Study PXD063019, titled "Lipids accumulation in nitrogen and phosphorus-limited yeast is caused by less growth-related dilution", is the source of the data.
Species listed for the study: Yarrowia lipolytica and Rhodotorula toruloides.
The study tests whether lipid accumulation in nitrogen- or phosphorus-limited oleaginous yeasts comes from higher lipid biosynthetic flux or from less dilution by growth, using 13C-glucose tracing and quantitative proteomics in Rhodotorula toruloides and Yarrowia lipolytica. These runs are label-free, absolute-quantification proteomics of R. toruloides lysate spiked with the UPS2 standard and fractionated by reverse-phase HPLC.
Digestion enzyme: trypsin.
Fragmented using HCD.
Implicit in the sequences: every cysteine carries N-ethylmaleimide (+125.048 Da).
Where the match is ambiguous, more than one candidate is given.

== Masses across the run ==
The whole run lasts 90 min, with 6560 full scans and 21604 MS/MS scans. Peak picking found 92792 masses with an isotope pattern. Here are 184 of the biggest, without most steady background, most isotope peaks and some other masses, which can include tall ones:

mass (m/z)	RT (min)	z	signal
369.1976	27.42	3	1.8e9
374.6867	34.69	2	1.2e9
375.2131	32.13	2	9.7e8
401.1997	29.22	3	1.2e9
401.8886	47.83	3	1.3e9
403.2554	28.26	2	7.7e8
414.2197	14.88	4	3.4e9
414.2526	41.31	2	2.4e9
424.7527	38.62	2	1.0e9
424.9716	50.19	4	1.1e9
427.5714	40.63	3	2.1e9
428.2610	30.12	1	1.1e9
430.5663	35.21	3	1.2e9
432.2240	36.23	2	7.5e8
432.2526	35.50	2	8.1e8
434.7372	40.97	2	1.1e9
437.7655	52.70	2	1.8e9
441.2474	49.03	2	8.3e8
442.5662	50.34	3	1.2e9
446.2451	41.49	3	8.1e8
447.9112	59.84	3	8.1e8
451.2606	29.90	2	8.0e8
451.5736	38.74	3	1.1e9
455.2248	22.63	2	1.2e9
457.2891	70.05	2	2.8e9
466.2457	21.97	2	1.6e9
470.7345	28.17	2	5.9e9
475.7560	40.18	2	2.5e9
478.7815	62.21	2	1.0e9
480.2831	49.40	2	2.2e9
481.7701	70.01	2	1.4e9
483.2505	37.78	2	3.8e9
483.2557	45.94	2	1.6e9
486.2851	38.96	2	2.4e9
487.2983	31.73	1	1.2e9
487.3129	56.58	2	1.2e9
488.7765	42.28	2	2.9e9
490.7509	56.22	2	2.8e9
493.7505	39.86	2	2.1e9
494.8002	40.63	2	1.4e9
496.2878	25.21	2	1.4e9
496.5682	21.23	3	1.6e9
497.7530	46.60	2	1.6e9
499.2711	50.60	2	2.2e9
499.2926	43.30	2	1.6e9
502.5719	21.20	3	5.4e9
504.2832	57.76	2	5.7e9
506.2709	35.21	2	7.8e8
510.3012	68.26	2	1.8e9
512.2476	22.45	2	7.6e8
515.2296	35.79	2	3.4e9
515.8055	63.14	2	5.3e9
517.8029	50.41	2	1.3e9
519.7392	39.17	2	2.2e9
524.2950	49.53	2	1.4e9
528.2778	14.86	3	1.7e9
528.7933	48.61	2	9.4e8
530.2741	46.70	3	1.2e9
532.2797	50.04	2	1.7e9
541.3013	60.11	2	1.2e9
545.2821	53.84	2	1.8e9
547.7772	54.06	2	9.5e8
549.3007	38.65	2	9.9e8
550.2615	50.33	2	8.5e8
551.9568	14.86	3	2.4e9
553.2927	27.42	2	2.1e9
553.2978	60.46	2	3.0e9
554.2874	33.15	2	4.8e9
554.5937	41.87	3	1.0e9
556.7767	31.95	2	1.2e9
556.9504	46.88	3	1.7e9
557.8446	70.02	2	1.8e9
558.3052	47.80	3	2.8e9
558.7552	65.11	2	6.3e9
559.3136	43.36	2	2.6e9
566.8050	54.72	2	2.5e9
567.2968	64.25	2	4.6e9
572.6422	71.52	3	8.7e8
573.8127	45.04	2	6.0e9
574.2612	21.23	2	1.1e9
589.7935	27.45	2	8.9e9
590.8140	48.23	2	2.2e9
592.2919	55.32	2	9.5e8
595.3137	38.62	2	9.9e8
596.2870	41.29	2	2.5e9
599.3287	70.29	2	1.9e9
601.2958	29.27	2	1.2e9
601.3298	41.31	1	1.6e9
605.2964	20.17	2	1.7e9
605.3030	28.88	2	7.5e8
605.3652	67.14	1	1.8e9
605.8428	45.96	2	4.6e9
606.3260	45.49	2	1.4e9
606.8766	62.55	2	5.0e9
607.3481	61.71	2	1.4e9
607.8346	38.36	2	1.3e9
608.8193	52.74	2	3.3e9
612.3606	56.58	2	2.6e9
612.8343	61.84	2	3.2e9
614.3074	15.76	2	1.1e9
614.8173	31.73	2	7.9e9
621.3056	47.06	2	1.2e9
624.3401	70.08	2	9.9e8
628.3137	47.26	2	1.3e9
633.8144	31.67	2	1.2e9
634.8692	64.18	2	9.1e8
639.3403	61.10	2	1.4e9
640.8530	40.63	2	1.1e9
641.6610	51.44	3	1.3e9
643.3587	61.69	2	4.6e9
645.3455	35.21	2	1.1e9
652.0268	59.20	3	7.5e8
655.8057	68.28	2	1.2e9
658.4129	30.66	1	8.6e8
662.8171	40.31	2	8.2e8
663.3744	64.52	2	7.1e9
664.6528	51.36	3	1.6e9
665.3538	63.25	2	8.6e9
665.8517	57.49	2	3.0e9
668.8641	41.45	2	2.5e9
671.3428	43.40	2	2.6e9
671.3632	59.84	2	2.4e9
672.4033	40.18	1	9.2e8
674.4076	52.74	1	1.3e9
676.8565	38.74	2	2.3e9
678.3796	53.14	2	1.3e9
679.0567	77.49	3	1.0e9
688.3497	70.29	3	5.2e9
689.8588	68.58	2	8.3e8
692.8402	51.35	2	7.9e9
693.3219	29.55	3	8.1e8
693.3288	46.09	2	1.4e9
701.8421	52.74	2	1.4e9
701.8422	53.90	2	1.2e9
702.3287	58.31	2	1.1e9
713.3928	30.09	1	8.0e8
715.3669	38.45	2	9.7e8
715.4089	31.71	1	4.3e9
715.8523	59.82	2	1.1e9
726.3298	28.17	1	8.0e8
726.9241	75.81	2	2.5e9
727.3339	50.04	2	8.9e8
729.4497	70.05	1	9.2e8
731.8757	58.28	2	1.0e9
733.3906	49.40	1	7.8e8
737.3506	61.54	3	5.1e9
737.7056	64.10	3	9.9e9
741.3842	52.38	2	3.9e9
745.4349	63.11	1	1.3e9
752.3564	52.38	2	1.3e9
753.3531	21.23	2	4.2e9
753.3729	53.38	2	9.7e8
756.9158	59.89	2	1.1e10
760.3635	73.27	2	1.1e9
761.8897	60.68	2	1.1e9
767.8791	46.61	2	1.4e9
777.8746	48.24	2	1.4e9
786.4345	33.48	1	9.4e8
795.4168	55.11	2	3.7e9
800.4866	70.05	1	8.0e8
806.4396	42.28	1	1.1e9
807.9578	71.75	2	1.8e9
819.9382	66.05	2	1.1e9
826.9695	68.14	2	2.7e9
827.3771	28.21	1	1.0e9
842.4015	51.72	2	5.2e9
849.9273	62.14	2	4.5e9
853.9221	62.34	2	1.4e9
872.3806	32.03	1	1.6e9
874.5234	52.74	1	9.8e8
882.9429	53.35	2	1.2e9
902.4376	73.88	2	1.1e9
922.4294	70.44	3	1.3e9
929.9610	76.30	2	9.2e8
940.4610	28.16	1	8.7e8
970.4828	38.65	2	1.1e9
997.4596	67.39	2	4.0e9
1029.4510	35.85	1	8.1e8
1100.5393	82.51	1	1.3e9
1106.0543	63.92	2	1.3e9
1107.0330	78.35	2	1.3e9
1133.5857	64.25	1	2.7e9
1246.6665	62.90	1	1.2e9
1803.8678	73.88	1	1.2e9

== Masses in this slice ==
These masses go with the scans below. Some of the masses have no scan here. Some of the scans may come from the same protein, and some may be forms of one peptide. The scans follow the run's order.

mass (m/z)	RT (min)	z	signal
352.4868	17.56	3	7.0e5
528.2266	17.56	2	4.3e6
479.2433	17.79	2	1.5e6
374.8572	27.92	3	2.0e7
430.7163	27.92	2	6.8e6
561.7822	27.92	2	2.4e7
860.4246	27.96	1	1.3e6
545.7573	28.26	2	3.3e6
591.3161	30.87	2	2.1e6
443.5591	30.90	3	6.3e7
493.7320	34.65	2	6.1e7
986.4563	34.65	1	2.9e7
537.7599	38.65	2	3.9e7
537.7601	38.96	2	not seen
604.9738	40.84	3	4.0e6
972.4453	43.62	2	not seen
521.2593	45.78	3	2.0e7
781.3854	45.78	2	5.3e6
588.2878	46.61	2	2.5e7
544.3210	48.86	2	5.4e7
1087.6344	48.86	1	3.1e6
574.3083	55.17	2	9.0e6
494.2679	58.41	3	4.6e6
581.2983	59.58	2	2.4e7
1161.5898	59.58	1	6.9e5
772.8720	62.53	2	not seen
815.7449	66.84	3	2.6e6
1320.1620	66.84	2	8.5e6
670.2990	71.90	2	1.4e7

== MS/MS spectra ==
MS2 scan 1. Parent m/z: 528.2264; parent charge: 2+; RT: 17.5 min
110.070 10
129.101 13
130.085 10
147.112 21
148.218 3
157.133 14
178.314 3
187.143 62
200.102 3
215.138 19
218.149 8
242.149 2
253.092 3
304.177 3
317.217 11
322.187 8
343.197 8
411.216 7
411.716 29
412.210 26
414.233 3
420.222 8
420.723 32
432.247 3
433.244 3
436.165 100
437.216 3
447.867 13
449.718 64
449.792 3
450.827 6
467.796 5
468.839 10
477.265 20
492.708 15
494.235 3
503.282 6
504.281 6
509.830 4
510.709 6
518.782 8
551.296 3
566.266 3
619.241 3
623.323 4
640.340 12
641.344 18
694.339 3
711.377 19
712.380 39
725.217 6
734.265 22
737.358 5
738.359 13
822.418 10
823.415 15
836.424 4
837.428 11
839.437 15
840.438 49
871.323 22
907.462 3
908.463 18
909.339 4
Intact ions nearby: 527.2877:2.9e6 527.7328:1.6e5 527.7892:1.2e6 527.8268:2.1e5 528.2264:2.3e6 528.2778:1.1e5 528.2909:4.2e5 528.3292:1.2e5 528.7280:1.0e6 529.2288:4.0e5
Top hit: ALHDECDK
Confidence: 99%
Peak annotations:
y1	147.112
y4	619.241
y5	734.265
y6	871.323
y6++	436.165
y7++	492.708
b3	322.187
b4	437.216
b7	909.339
y1-H2O	129.101
y1-NH3	130.085
b3-H2O	304.177
a2	157.133
imm. H	110.070

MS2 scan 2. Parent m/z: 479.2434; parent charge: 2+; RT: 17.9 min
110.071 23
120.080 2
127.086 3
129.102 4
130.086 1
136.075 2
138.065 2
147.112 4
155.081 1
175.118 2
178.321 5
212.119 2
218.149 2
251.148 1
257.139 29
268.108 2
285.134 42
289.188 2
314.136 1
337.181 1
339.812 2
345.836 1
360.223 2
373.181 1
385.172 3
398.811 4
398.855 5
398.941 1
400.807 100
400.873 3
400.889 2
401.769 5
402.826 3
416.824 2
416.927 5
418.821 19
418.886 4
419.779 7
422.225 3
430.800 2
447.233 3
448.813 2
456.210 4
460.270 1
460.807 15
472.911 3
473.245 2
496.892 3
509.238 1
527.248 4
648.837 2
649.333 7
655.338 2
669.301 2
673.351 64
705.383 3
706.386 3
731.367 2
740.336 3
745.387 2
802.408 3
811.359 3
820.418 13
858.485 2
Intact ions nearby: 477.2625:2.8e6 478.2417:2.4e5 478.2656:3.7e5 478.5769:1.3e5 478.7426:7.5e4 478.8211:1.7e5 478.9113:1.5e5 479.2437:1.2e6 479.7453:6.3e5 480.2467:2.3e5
Top hit: HFPSEAAAK
Confidence: 99%
Peak annotations:
y1	147.112
y2	218.149
y3	289.188
y4	360.223
y7	673.351
y7++	337.181
y8	820.418
b2	285.134
b6	669.301
b7	740.336
y1-H2O	129.102
y1-NH3	130.086
y7-H2O	655.338
y8-H2O	802.408
a2	257.139
internal-PSE	314.136
internal-PSEA	385.172
internal-PSEAA	456.210
internal-PSEAAA	527.248
imm. H	110.071
imm. F	120.080

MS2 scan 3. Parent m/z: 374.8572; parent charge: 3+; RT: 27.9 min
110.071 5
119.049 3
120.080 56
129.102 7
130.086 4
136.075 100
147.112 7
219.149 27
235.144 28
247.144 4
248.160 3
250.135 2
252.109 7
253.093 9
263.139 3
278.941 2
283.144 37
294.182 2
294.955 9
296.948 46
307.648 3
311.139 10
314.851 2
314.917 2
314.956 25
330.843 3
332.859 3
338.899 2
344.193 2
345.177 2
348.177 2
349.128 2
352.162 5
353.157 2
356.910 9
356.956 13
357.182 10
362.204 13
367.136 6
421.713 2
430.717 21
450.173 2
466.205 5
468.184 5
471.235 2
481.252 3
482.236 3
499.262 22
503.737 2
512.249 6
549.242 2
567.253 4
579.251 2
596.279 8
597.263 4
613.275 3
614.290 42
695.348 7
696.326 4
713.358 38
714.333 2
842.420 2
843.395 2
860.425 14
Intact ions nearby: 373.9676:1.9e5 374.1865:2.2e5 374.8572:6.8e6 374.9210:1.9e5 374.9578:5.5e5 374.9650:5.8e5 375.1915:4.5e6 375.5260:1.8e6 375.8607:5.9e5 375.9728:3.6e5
Top hit: VYFVDHNTK
Confidence: 99%
Peak annotations:
y1	147.112
y2	248.160
y3	362.204
y4	499.262
y4++	250.135
y5	614.290
y5++	307.648
y6	713.358
y6++	357.182
y7	860.425
y7++	430.717
y8++	512.249
b2	263.139
y1-H2O	129.102
y1-NH3	130.086
y3-H2O	344.193
y3-NH3	345.177
y4-H2O	481.252
y4-NH3	482.236
y5-H2O	596.279
y5-NH3	597.263
y6-H2O	695.348
y6-NH3	696.326
y6-H2O++	348.177
y7-H2O	842.420
y7-NH3	843.395
y7-H2O++	421.713
y8-NH3++	503.737
a2	235.144
internal-FV-CO	219.149
internal-FV	247.144
internal-HN	252.109
internal-DH	253.093
internal-YF-CO	283.144
internal-YF	311.139
internal-VDH	352.162
internal-HNT	353.157
internal-DHN	367.136
internal-VDHN	466.205
internal-DHNT	468.184
imm. H	110.071
imm. F	120.080
imm. Y	136.075

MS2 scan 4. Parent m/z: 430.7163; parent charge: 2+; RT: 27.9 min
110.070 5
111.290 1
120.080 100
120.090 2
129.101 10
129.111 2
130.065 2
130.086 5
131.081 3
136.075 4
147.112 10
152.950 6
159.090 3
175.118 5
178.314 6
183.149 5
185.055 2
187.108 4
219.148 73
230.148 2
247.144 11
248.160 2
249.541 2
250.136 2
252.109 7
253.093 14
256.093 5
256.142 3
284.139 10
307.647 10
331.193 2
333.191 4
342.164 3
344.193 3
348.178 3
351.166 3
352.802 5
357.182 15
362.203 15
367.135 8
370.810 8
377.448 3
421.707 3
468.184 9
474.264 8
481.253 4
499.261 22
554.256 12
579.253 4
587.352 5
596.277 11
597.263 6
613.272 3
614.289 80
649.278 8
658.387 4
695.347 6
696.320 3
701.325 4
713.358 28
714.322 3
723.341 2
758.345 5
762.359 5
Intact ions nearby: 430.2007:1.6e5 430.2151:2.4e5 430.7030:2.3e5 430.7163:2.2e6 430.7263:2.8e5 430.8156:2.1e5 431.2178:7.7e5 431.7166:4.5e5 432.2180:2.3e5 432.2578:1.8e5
Against scan 3, this peptide measures about 262.13 Da lighter. The two peak together, so the shorter may have broken off the longer in the ion source. Shared peaks include scan 3's y2, y3, y4, y4++, y5, y5++, y6 and y6++.
Top hit: FVDHNTK
Confidence: 99%
Peak annotations:
y1	147.112
y2	248.160
y3	362.203
y4	499.261
y4++	250.136
y5	614.289
y5++	307.647
y6	713.358
y6++	357.182
b2	247.144
b5	613.272
b6	714.322
y1-H2O	129.101
y1-NH3	130.086
y2-H2O	230.148
y3-H2O	344.193
y4-H2O	481.253
y5-H2O	596.277
y5-NH3	597.263
y6-H2O	695.347
y6-H2O++	348.178
a2	219.148
parent-H2O++	421.707
internal-HN	252.109
internal-DH	253.093
internal-DHN	367.135
internal-DHNT	468.184
imm. H	110.070
imm. F	120.080

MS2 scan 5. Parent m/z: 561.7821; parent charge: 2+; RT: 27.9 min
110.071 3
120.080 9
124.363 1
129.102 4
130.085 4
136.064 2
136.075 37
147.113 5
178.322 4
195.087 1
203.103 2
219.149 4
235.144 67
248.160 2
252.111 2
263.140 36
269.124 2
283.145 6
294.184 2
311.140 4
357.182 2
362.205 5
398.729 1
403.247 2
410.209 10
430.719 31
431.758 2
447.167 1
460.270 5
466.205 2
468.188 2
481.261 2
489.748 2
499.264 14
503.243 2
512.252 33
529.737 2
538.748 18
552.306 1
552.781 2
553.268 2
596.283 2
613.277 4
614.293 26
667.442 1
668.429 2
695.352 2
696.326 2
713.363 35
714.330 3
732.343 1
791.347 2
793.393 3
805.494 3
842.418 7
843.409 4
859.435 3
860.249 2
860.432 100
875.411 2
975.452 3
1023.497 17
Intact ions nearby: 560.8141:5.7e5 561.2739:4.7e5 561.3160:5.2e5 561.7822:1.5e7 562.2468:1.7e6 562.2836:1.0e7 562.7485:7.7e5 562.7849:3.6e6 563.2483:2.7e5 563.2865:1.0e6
The same neutral mass as scan 3, in a different charge state and at about the same time. Shared peaks include that scan's y3, y4, y5, y6, y6++, y7, y7++ and y8++.
Top hit: VYFVDHNTK
Confidence: 99%
Peak annotations:
y1	147.113
y2	248.160
y3	362.205
y4	499.264
y5	614.293
y6	713.363
y6++	357.182
y7	860.432
y7++	430.719
y8	1023.497
y8++	512.252
b2	263.140
b3	410.209
b7	875.411
y1-H2O	129.102
y1-NH3	130.085
y4-H2O	481.261
y5-H2O	596.283
y6-H2O	695.352
y6-NH3	696.326
y7-H2O	842.418
y7-NH3	843.409
y8-H2O++	503.243
a2	235.144
parent-H2O++	552.781
parent-NH3++	553.268
internal-HN	252.111
internal-YF-CO	283.145
internal-YF	311.140
internal-VDHN	466.205
internal-DHNT	468.188
imm. H	110.071
imm. F	120.080
imm. Y	136.075

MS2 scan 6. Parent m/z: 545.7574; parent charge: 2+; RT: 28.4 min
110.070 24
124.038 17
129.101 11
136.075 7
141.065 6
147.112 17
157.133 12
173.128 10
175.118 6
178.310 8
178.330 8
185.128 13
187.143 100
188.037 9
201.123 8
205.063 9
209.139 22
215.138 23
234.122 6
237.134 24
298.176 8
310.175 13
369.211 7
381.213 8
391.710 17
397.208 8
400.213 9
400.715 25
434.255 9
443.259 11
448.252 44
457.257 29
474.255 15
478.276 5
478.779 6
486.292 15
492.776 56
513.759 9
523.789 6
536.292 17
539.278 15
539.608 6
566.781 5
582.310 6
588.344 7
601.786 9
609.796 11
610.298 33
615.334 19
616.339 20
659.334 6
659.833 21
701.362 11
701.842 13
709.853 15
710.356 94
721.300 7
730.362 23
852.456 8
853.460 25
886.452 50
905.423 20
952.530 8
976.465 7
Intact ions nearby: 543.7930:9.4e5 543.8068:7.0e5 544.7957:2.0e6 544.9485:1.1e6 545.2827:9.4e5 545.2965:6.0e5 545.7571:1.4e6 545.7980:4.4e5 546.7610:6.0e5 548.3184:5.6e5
Top hit: GM[Oxidation]GVDEPLEK
Confidence: 90%
Peak annotations:
y1	147.112
y4	486.292
y5	615.334
y6	730.362
y8	886.452
b2	205.063
y1-H2O	129.101
b2-CH4SO	141.065
parent-CH4SO++	513.759

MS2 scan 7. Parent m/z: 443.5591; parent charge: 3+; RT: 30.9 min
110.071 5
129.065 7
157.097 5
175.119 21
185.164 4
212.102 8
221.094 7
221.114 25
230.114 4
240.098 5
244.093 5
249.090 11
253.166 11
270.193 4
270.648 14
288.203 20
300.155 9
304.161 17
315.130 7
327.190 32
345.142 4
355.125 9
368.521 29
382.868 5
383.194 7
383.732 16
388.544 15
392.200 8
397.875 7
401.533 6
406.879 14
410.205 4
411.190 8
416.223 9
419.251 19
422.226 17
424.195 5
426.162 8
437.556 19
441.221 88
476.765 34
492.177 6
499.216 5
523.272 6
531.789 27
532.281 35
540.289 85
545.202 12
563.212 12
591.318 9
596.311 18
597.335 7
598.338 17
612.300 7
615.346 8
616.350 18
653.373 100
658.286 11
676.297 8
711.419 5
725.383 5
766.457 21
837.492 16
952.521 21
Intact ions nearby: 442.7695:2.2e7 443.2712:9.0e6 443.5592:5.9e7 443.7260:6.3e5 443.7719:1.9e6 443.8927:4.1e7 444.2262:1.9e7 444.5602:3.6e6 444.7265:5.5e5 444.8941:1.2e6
Top hit: M[Oxidation]TQDAILVHER
Confidence: 99%
Peak annotations:
y1	175.119
y2	304.161
y3	441.221
y3++	221.114
y4	540.289
y4++	270.648
y5	653.373
y5++	327.190
y6	766.457
y6++	383.732
y7	837.492
y7++	419.251
y8	952.521
y8++	476.765
y10++	591.318
b2	249.090
b4	492.177
b5	563.212
b6	676.297
y3-NH3	424.195
y9-H2O++	531.789
y9-NH3++	532.281
b5-CH4SO	499.216
b5-H2O	545.202
b6-CH4SO	612.300
b6-H2O	658.286
b7-CH4SO	725.383
a2	221.094
parent-CH4SO+++	422.226
parent-H2O+++	437.556
internal-TQ-H2O	212.102
internal-TQ	230.114
internal-QD	244.093
internal-DAI	300.155
internal-QDA	315.130
internal-TQD	345.142
imm. H	110.071

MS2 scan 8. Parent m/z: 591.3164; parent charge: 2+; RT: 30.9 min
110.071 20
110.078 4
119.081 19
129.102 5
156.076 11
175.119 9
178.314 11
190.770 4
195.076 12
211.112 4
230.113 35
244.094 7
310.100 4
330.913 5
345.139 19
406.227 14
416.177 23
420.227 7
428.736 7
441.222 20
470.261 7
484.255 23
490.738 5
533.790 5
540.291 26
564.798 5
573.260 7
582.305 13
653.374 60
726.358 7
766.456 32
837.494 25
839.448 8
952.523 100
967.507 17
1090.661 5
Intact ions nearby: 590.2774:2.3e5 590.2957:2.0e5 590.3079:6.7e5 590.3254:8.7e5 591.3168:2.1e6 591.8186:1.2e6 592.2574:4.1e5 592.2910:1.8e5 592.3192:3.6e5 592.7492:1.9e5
Compared with scan 7, this peptide measures about 147.04 Da lighter. The peaks in common include that scan's y1, y3, y4, y5, y6, y7 and y8. Shifted by that mass: scan 7's b4 to 345.139 (b3 here), b5 to 416.177 (b4 here).
Top hit: TQDAILVHER
Confidence: 99%
Peak annotations:
y1	175.119
y3	441.222
y4	540.291
y5	653.374
y6	766.456
y7	837.494
y8	952.523
b2	230.113
b3	345.139
b4	416.177
parent-H2O++	582.305
internal-QD	244.094
imm. H	110.071

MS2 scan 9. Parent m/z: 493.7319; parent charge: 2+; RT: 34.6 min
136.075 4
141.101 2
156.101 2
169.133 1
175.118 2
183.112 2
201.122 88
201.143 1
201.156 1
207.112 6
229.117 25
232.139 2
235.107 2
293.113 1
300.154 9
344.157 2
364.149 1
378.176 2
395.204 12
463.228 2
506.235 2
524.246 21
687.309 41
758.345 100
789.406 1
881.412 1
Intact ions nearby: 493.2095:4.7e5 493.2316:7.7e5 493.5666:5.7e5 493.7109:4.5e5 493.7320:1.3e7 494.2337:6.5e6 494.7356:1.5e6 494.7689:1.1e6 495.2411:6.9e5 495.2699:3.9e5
Top hit: DIAYEYGR
Confidence: 99%
Peak annotations:
y1	175.118
y2	232.139
y3	395.204
y4	524.246
y5	687.309
y5++	344.157
y6	758.345
b2	229.117
b3	300.154
y3-NH3	378.176
y4-H2O	506.235
a2	201.122
internal-AY-CO	207.112
internal-AY	235.107
internal-YE	293.113
internal-AYE	364.149
imm. Y	136.075

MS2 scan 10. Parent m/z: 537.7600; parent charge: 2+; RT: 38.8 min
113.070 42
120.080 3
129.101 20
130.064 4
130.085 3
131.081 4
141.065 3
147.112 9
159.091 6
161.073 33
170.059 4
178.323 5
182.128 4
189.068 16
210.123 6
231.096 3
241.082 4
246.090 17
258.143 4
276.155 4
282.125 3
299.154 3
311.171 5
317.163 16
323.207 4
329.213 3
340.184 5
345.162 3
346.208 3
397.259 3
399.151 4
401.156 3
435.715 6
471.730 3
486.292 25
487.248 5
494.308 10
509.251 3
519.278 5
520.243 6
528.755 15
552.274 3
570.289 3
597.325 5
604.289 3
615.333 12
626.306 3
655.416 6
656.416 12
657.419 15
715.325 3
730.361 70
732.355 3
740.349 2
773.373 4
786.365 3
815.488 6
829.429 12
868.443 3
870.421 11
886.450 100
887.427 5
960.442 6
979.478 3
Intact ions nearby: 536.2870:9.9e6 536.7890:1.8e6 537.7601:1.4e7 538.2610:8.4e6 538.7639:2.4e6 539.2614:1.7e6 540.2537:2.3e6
Against scan 6, the neutral mass is about 15.99 Da lighter. The peaks in common include that scan's y1, y4, y5, y6 and y8. Shifted by that mass: scan 6's b2 to 189.068.
Top hit: GMGVDEPLEK
Confidence: 99%
Peak annotations:
y1	147.112
y2	276.155
y4	486.292
y5	615.333
y6	730.361
y7	829.429
y8	886.450
y9++	509.251
b2	189.068
b3	246.090
b4	345.162
y1-H2O	129.101
y1-NH3	130.085
y2-H2O	258.143
y5-H2O	597.325
y8-H2O	868.443
a2	161.073
a4	317.163
parent-H2O++	528.755
internal-EPL	340.184

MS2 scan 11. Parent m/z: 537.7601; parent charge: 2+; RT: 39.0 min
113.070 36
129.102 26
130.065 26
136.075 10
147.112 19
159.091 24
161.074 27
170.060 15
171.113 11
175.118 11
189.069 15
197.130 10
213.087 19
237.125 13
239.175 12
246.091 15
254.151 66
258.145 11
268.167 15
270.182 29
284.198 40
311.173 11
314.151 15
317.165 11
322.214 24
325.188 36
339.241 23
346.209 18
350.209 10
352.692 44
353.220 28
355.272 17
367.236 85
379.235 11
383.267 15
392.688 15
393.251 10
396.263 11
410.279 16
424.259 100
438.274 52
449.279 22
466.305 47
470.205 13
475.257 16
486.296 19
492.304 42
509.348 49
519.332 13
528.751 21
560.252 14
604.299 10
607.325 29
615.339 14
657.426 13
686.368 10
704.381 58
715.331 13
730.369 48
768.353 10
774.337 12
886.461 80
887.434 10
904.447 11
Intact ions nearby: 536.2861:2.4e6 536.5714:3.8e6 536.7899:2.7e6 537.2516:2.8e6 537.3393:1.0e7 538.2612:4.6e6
Same precursor as scan 10 and at about the same time. The peaks in common include scan 10's b2, b3, y1, y4, y5, y6 and y8.
Top hit: GMGVDEPLEK
Confidence: 99%
Peak annotations:
y1	147.112
y4	486.296
y5	615.339
y6	730.369
y8	886.461
b2	189.069
b3	246.091
y1-H2O	129.102
y2-H2O	258.145
a2	161.074
parent-H2O++	528.751

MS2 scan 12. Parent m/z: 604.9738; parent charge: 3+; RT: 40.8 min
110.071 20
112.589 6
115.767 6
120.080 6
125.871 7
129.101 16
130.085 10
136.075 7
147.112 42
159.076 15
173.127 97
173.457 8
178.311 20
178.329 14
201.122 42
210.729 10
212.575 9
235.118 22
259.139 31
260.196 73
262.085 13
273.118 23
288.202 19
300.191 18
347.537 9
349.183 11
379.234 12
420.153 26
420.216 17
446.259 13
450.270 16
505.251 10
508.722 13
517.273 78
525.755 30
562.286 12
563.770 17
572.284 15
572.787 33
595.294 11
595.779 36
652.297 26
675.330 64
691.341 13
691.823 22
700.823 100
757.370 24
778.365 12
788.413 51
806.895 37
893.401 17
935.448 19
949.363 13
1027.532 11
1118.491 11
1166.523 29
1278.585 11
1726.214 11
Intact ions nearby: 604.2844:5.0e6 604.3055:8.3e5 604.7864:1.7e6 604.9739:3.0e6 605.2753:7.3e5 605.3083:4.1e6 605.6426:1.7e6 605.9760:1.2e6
Top hit: SLVLPHSSVDSSSPASSR
Confidence: 99%
Peak annotations:
y3	349.183
y4	420.216
y5	517.273
y5++	259.139
y7	691.341
y8	778.365
y9	893.401
y12	1166.523
y13++	652.297
y14++	700.823
y15++	757.370
y16++	806.895
b2	201.122
b3	300.191
y14-H2O++	691.823
a2	173.127
internal-PH	235.118
imm. H	110.071
Probable second peptide in the scan: TGNM[Oxidation]LNDADIK (2+), giving y1 147.112, b2 159.076, y2 260.196, b3 273.118, b4 420.153, y4 446.259, y6 675.330, y7 788.413, y8 935.448

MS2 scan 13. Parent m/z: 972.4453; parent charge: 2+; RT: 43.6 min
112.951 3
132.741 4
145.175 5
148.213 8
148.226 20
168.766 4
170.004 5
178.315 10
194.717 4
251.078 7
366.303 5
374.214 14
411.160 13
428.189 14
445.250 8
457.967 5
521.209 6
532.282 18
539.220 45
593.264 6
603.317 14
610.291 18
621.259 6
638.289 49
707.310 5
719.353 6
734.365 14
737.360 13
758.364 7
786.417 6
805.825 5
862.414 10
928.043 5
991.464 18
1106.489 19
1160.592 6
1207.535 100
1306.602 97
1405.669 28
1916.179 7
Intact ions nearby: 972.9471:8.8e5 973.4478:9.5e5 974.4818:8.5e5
Top hit: DH[Oxidation]AAQVVTDEQMASAAQR
Confidence: 75%
Peak annotations:
y3	374.214
y4	445.250
y5	532.282
y6	603.317
y7	734.365
y8	862.414
y9	991.464
y10	1106.489
y11	1207.535
y12	1306.602
y13	1405.669
b4	411.160
b5	539.220
b6	638.289
b7	737.360
y14-H2O++	758.364
b2-H2O	251.078
b5-H2O	521.209
b6-NH3	621.259
b7-H2O	719.353
a6	610.291

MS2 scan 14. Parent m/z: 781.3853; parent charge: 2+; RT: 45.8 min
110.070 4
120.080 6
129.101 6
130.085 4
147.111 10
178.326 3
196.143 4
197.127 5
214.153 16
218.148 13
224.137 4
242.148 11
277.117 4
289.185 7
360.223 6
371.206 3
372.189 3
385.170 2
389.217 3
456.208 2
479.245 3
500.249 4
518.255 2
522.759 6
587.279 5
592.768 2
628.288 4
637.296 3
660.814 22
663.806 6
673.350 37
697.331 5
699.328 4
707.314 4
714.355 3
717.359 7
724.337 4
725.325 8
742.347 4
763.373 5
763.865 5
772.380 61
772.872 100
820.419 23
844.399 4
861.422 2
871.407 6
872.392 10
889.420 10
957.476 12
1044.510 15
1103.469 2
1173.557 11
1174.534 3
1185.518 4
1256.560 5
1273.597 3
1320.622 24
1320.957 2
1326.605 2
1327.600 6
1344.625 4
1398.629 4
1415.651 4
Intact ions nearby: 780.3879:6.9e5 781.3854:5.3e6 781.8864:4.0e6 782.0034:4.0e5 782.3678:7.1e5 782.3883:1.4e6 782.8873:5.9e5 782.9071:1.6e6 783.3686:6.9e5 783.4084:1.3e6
Compared with scan 2, the neutral mass is about 604.28 Da heavier. The peaks in common include scan 2's y1, y2, y3, y4, y7 and y8. Moved by the same mass: that scan's b2 to 889.420 (b7 here), b6 to 1273.597 (b11 here), b7 to 1344.625 (b12 here).
Top hit: QIFESHFPSEAAAK
Confidence: 99%
Peak annotations:
y1	147.111
y2	218.148
y3	289.185
y4	360.223
y7	673.350
y8	820.419
y9	957.476
y9++	479.245
y10	1044.510
y10++	522.759
y11	1173.557
y11++	587.279
y12	1320.622
y12++	660.814
y13++	717.359
b2	242.148
b3	389.217
b4	518.255
b6	742.347
b7	889.420
b11	1273.597
b11++	637.296
b12	1344.625
b13	1415.651
y1-H2O	129.101
y1-NH3	130.085
b2-H2O	224.137
b3-H2O	371.206
b3-NH3	372.189
b4-H2O	500.249
b6-H2O	724.337
b6-NH3	725.325
b7-H2O	871.407
b7-NH3	872.392
b10-NH3	1185.518
b10-H2O++	592.768
b11-NH3	1256.560
b11-H2O++	628.288
b12-H2O	1326.605
b12-NH3	1327.600
b12-H2O++	663.806
b13-NH3	1398.629
b13-H2O++	699.328
a2	214.153
a6	714.355
a7	861.422
parent-H2O++	772.380
parent-NH3++	772.872
internal-FE	277.117
internal-PSEA	385.170
internal-PSEAA	456.208
imm. H	110.070
imm. F	120.080

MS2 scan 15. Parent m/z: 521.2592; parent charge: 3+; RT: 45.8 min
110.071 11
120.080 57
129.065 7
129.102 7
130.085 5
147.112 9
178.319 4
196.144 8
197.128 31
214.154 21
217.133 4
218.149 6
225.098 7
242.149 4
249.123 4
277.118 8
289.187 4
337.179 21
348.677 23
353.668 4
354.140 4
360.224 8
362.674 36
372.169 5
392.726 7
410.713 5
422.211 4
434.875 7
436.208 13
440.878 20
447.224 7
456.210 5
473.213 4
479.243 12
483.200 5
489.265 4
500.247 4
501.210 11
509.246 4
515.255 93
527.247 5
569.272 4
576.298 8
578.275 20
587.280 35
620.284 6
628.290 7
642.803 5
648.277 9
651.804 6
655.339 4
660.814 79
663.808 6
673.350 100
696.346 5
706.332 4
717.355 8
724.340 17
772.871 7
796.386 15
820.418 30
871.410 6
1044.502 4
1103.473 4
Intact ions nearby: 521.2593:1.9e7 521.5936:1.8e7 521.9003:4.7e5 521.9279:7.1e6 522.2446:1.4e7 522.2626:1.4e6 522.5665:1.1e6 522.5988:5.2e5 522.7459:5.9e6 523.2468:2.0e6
Same neutral mass as scan 14, in a different charge state and at about the same time. Recurring here: scan 14's y4, y7, y8, y9++, y10, y11++, y12++ and y13++.
Top hit: QIFESHFPSEAAAK
Confidence: 99%
Peak annotations:
y1	147.112
y2	218.149
y3	289.187
y4	360.224
y5	489.265
y6	576.298
y7	673.350
y7++	337.179
y8	820.418
y8++	410.713
y9++	479.243
y10	1044.502
y11++	587.280
y12++	660.814
y12+++	440.878
y13++	717.355
b2	242.149
y1-H2O	129.102
y1-NH3	130.085
y7-H2O	655.339
y11-H2O++	578.275
y12-H2O++	651.804
b4-H2O	500.247
b6-H2O	724.340
b6-H2O++	362.674
b7-H2O	871.410
b7-H2O++	436.208
b11-H2O++	628.290
b12-H2O++	663.808
a2	214.154
parent-H2O+++	515.255
internal-SH	225.098
internal-FE-CO	249.123
internal-FE	277.118
internal-ESH	354.140
internal-PSEAA	456.210
internal-FESH	501.210
internal-PSEAAA	527.247
imm. H	110.071
imm. F	120.080

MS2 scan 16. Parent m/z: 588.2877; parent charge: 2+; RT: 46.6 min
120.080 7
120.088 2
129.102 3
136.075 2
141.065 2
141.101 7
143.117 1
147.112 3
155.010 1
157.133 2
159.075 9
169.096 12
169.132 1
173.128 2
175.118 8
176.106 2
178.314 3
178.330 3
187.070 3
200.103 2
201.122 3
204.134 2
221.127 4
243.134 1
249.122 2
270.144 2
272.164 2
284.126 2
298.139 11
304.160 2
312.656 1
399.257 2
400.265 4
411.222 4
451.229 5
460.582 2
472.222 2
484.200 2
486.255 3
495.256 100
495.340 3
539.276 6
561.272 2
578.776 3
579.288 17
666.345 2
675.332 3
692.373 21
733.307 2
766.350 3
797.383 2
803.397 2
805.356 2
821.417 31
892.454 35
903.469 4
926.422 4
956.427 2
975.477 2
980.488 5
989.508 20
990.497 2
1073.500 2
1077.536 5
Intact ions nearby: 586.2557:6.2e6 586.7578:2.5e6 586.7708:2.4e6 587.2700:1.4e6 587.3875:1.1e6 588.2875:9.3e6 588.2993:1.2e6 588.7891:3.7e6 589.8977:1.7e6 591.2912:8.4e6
Top hit: DAPAEIQFER
Confidence: 99%
Peak annotations:
y1	175.118
y2	304.160
y3	451.229
y4	579.288
y5	692.373
y6	821.417
y7	892.454
y8	989.508
y8++	495.256
b2	187.070
b3	284.126
b5	484.200
y4-H2O	561.272
y6-H2O	803.397
y8-H2O++	486.255
a2	159.075
internal-AP-CO	141.101
internal-AP	169.096
internal-EI	243.134
internal-PAE	298.139
internal-PAEI	411.222
imm. F	120.080

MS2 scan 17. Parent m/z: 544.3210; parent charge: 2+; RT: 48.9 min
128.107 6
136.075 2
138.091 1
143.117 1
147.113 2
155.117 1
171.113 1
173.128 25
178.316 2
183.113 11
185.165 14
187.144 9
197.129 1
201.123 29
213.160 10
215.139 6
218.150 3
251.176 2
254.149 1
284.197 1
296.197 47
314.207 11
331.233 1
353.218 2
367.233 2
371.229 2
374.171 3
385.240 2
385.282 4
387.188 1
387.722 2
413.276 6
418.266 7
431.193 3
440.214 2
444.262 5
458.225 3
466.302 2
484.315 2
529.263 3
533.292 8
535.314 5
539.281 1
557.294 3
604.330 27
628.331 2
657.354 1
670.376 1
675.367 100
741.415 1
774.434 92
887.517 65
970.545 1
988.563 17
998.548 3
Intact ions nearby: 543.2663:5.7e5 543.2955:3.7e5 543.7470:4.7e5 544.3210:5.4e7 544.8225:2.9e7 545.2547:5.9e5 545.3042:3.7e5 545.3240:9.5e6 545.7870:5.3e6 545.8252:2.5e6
Top hit: VTIVAADSLAK
Confidence: 99%
Peak annotations:
y1	147.113
y2	218.150
y3	331.233
y4	418.266
y5	533.292
y6	604.330
y7	675.367
y8	774.434
y8++	387.722
y9	887.517
y9++	444.262
y10	988.563
b2	201.123
b3	314.207
b4	413.276
b5	484.315
b7	670.376
y7-H2O	657.354
b2-H2O	183.113
b3-H2O	296.197
b5-H2O	466.302
a2	173.128
a4	385.282
parent-H2O++	535.314
internal-VA-CO	143.117
internal-VA	171.113
internal-IV-CO	185.165
internal-TI-CO	187.144
internal-TI-H2O	197.129
internal-IV	213.160
internal-TI	215.139
internal-IVA	284.197
internal-ADSL	387.188

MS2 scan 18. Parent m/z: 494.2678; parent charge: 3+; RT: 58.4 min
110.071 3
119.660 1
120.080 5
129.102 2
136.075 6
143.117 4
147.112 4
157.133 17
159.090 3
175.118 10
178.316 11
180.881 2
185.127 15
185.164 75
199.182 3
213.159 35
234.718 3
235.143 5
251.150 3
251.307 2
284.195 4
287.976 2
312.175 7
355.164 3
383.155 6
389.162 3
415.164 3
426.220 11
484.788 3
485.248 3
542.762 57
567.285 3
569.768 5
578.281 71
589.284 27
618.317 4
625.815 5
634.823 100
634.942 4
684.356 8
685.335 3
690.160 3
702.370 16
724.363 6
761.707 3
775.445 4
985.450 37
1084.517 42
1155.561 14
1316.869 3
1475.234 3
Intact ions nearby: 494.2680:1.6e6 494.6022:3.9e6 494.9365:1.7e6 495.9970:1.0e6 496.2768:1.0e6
Top hit: LVLAVN[Ammonia-loss]GEIYNHR
Confidence: 70%
Peak annotations:
y1	175.118
y2	312.175
y3	426.220
y4	589.284
y5	702.370
y8	985.450
y9	1084.517
y9++	542.762
y10	1155.561
y10++	578.281
y11++	634.823
y12++	684.356
b2	213.159
y5-NH3	685.335
y10-NH3++	569.768
y11-H2O++	625.815
a2	185.164
internal-LA-CO	157.133
internal-LA	185.127
internal-VLA	284.195
internal-VN[Ammonia-loss]GE	383.155
imm. H	110.071
imm. Y	136.075

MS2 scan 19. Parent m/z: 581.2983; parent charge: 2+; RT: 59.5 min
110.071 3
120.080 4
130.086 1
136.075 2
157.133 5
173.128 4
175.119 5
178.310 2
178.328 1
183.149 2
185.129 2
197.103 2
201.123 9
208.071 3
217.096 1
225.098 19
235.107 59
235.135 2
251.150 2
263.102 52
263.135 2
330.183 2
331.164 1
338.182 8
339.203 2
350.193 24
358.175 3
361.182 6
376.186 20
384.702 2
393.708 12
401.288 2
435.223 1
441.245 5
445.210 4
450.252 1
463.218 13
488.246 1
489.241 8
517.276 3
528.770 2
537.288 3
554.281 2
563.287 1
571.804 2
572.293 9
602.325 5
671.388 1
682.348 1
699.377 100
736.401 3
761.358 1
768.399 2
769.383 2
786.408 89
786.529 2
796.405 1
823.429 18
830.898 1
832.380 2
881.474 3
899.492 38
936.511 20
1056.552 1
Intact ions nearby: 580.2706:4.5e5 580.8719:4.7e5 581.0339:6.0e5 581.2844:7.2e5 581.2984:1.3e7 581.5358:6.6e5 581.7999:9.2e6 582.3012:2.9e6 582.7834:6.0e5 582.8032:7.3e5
Top hit: DFLSPIQGER
Confidence: 99%
Peak annotations:
y1	175.119
y3	361.182
y4	489.241
y5	602.325
y6	699.377
y6++	350.193
y7	786.408
y7++	393.708
y8	899.492
y8++	450.252
b2	263.102
b3	376.186
b4	463.218
y6-NH3	682.348
y7-H2O	768.399
y7-NH3	769.383
y7-H2O++	384.702
y8-H2O++	441.245
b3-H2O	358.175
b4-H2O	445.210
a2	235.107
a4	435.223
parent-H2O++	572.293
internal-LS-CO	173.128
internal-LS	201.123
internal-PIQ	339.203
imm. F	120.080

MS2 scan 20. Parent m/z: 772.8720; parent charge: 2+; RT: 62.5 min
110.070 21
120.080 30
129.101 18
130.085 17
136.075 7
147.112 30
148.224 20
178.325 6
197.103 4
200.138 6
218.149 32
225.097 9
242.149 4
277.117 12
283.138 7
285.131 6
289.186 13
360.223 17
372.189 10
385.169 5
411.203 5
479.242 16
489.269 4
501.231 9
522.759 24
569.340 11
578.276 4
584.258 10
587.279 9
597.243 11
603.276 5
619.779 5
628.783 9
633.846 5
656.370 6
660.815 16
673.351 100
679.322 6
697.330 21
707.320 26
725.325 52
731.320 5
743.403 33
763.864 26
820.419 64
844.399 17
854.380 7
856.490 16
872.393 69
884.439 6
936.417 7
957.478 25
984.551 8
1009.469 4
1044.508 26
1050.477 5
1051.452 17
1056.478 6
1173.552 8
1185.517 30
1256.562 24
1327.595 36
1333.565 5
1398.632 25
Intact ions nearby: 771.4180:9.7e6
Relative to scan 15, this peptide measures about 17.03 Da lighter. The peaks in common include that scan's y4, y5, y7, y8, y9++, y10, y11++ and y12++.
Top hit: [Gln->pyro-Glu]-QIFESHFPSEAAAK
Confidence: 99%
Peak annotations:
y1	147.112
y2	218.149
y3	289.186
y4	360.223
y5	489.269
y7	673.351
y8	820.419
y9	957.478
y9++	479.242
y10	1044.508
y10++	522.759
y11	1173.552
y11++	587.279
y12++	660.815
b3	372.189
b4	501.231
b6	725.325
b7	872.393
b9	1056.478
b10	1185.517
b11	1256.562
b11++	628.783
b12	1327.595
b13	1398.632
y1-H2O	129.101
y1-NH3	130.085
y2-H2O	200.138
y11-H2O++	578.276
b6-H2O	707.320
b7-H2O	854.380
b10-H2O++	584.258
b11-H2O++	619.779
a6	697.330
a7	844.399
parent-H2O++	763.864
internal-FE	277.117
internal-PSEA	385.169
imm. H	110.070
imm. F	120.080
Probable second peptide in the scan: SHGWEPLEDPGQQISSPPLSR (3+), giving b2 225.097, y5 569.340, b5 597.243, y6 656.370, y7 743.403, y8 856.490, b8 936.417, y9 984.551, b9 1051.452

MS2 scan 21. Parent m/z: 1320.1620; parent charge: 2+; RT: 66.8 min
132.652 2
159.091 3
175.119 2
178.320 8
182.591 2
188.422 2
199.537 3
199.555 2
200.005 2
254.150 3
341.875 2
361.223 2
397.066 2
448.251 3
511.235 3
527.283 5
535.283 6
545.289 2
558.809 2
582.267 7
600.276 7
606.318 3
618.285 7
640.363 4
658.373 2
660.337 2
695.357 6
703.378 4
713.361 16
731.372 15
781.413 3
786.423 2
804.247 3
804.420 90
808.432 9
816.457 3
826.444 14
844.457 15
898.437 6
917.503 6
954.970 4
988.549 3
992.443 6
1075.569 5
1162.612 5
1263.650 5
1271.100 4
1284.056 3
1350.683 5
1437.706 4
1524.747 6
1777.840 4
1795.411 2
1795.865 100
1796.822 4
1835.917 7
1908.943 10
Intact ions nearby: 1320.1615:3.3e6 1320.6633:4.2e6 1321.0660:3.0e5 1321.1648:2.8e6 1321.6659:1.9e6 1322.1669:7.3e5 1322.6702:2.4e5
Top hit: LSAWTTALPSSSSSTSSAIPTASSSVR
Confidence: 99%
Peak annotations:
y1	175.119
y3	361.223
y4	448.251
y5	535.283
y6	606.318
y8	804.420
y9	917.503
y10	988.549
y11	1075.569
y12	1162.612
y13	1263.650
y14	1350.683
y15	1437.706
y16	1524.747
y19	1795.865
y19++	898.437
y20	1908.943
y20++	954.970
b6	660.337
b7	731.372
b8	844.457
b19	1835.917
y19-H2O	1777.840
b3-H2O	254.150
b7-H2O	713.361
b8-H2O	826.444
a7	703.378
a8	816.457
imm. W	159.091

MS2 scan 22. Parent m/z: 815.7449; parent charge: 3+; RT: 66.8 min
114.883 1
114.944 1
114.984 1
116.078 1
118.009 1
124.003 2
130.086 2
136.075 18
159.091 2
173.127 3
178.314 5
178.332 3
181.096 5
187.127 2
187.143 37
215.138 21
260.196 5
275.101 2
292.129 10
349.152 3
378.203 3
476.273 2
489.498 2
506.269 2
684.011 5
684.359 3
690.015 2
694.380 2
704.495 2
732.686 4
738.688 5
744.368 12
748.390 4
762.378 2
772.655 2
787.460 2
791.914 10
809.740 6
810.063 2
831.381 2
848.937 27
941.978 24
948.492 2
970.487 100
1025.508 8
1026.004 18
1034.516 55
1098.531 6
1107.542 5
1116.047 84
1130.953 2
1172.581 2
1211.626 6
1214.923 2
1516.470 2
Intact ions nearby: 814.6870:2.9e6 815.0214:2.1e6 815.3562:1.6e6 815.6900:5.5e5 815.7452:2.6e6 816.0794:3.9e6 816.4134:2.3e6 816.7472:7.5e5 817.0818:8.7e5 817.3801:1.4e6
Top hit: TLYQGWNSQRPGTVYFASELK
Confidence: 99%
Peak annotations:
y2	260.196
y4	476.273
y6	694.380
y11	1211.626
y12++	684.359
y13++	748.390
y14++	791.914
y15++	848.937
y16++	941.978
y17++	970.487
y18++	1034.516
y18+++	690.015
y19++	1116.047
y19+++	744.368
y20++	1172.581
b2	215.138
b3	378.203
b4	506.269
y1-NH3	130.086
y18-H2O++	1025.508
y18-NH3++	1026.004
y19-NH3++	1107.542
a2	187.143
parent-H2O+++	809.740
parent-NH3+++	810.063
internal-YQ	292.129
internal-YQG	349.152
imm. Y	136.075
imm. W	159.091

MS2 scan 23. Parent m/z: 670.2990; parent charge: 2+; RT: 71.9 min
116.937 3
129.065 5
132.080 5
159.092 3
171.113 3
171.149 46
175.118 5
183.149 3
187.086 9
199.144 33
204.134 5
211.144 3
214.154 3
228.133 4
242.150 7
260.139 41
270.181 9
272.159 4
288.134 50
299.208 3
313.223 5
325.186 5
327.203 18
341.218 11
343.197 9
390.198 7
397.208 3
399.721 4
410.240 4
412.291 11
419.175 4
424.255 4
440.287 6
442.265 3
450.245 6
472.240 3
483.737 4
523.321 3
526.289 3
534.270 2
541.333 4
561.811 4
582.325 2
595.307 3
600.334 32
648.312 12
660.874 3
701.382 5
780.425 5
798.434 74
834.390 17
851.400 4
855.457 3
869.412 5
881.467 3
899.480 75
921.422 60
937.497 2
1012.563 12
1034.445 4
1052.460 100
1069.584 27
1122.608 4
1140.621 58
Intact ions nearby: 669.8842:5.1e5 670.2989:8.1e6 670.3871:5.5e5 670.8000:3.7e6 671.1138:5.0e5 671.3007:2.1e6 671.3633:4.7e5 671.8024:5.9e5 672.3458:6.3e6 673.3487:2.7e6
Top hit: TWMSWNEMVR
Confidence: 99%
Peak annotations:
y1	175.118
y4	534.270
y5	648.312
y6	834.390
y7	921.422
y8	1052.460
b2	288.134
b3	419.175
y8-H2O	1034.445
a2	260.139
imm. W	159.092

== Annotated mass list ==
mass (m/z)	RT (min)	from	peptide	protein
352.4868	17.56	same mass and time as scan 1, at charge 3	ALHDECDK	asparagine synthase (glutamine-hydrolyzing) (A0A2T0A6F3)
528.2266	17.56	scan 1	ALHDECDK	asparagine synthase (glutamine-hydrolyzing) (A0A2T0A6F3)
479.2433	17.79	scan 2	HFPSEAAAK	asparagine synthase (glutamine-hydrolyzing) (A0A2T0A6F3)
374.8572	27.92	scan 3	VYFVDHNTK	E3 ubiquitin-protein ligase (A0A511KGY4)
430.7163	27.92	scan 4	FVDHNTK	E3 ubiquitin-protein ligase (A0A511KGY4)
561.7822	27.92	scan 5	VYFVDHNTK	E3 ubiquitin-protein ligase (A0A511KGY4)
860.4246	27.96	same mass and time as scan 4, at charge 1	FVDHNTK	E3 ubiquitin-protein ligase (A0A511KGY4)
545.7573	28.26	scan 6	GM[Oxidation]GVDEPLEK	(2E,6E)-farnesyl diphosphate synthase (A0A0K3C4P3)
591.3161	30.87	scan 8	TQDAILVHER	asparagine synthase (glutamine-hydrolyzing) (A0A2T0A6F3)
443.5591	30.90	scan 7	M[Oxidation]TQDAILVHER	asparagine synthase (glutamine-hydrolyzing) (A0A2T0A6F3)
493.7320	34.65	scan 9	DIAYEYGR	(2E,6E)-farnesyl diphosphate synthase (A0A0K3C4P3)
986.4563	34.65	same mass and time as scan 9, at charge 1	DIAYEYGR	(2E,6E)-farnesyl diphosphate synthase (A0A0K3C4P3)
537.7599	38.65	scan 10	GMGVDEPLEK	(2E,6E)-farnesyl diphosphate synthase (A0A0K3C4P3)
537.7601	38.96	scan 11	GMGVDEPLEK	(2E,6E)-farnesyl diphosphate synthase (A0A0K3C4P3)
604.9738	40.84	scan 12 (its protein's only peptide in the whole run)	SLVLPHSSVDSSSPASSR	Proteophosphoglycan 5 (A0A2T0A9F6) (rests on one peptide)
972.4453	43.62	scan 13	DH[Oxidation]AAQVVTDEQMASAAQR (uncertain)	asparagine synthase (glutamine-hydrolyzing) (A0A2T0A6F3), if the peptide is right
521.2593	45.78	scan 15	QIFESHFPSEAAAK	asparagine synthase (glutamine-hydrolyzing) (A0A2T0A6F3)
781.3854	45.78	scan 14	QIFESHFPSEAAAK	asparagine synthase (glutamine-hydrolyzing) (A0A2T0A6F3)
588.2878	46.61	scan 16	DAPAEIQFER	BY PROTMAP: gi|472587676|gb|EMS25172.1| acetoacetate-CoA synthase [Rhodosporidium toruloides NP11] gi|647398732|emb|CDR42925.1| RHTO0S07e05556g1_1 [Rhodosporidium toruloides] (A0A0K3CH44)
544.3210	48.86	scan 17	VTIVAADSLAK	E3 ubiquitin-protein ligase (A0A511KGY4)
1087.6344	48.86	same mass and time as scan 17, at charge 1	VTIVAADSLAK	E3 ubiquitin-protein ligase (A0A511KGY4)
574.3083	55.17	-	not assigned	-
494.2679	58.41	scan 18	LVLAVN[Ammonia-loss]GEIYNHR (uncertain)	asparagine synthase (glutamine-hydrolyzing) (A0A2T0A6F3), if the peptide is right
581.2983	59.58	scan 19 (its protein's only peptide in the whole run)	DFLSPIQGER	RNA polymerase II-associated protein (A0A0K3C479) (rests on one peptide)
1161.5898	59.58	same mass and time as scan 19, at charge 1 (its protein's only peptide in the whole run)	DFLSPIQGER	RNA polymerase II-associated protein (A0A0K3C479) (rests on one peptide)
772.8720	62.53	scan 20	[Gln->pyro-Glu]-QIFESHFPSEAAAK	asparagine synthase (glutamine-hydrolyzing) (A0A2T0A6F3)
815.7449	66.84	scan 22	TLYQGWNSQRPGTVYFASELK	asparagine synthase (glutamine-hydrolyzing) (A0A2T0A6F3)
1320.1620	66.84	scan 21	LSAWTTALPSSSSSTSSAIPTASSSVR	(2E,6E)-farnesyl diphosphate synthase (A0A0K3C4P3)
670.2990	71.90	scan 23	TWMSWNEMVR	BY PROTMAP: gi|472587676|gb|EMS25172.1| acetoacetate-CoA synthase [Rhodosporidium toruloides NP11] gi|647398732|emb|CDR42925.1| RHTO0S07e05556g1_1 [Rhodosporidium toruloides] (A0A0K3CH44)

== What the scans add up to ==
- Scans 1, 2, 7, 8, 14, 15, 20 and 22: 6 peptides of asparagine synthase (glutamine-hydrolyzing) (AAT19DRAFT_15137, A0A2T0A6F3). These scans cover residues 41-51, 148-176 and 556-569 of its 605 residues. Scans 13 and 18 may belong here too.
- Scans 3, 4, 5 and 17: 3 peptides of E3 ubiquitin-protein ligase (Rt10032_c08g3629, A0A511KGY4). These scans cover residues 18-28 and 415-423 of its 827 residues.
- Scans 6, 9, 10, 11 and 21: 3 peptides of (2E,6E)-farnesyl diphosphate synthase (FGENESH: predicted gene_1.470, A0A0K3C4P3). These scans cover residues 49-75, 158-167 and 386-393 of its 512 residues.
- Scans 16 and 23: 2 peptides of BY PROTMAP: gi|472587676|gb|EMS25172.1| acetoacetate-CoA synthase [Rhodosporidium toruloides NP11] gi|647398732|emb|CDR42925.1| RHTO0S07e05556g1_1 [Rhodosporidium toruloides] (FGENESH: predicted gene_7.163, A0A0K3CH44). These scans cover residues 266-275 and 279-288 of its 695 residues.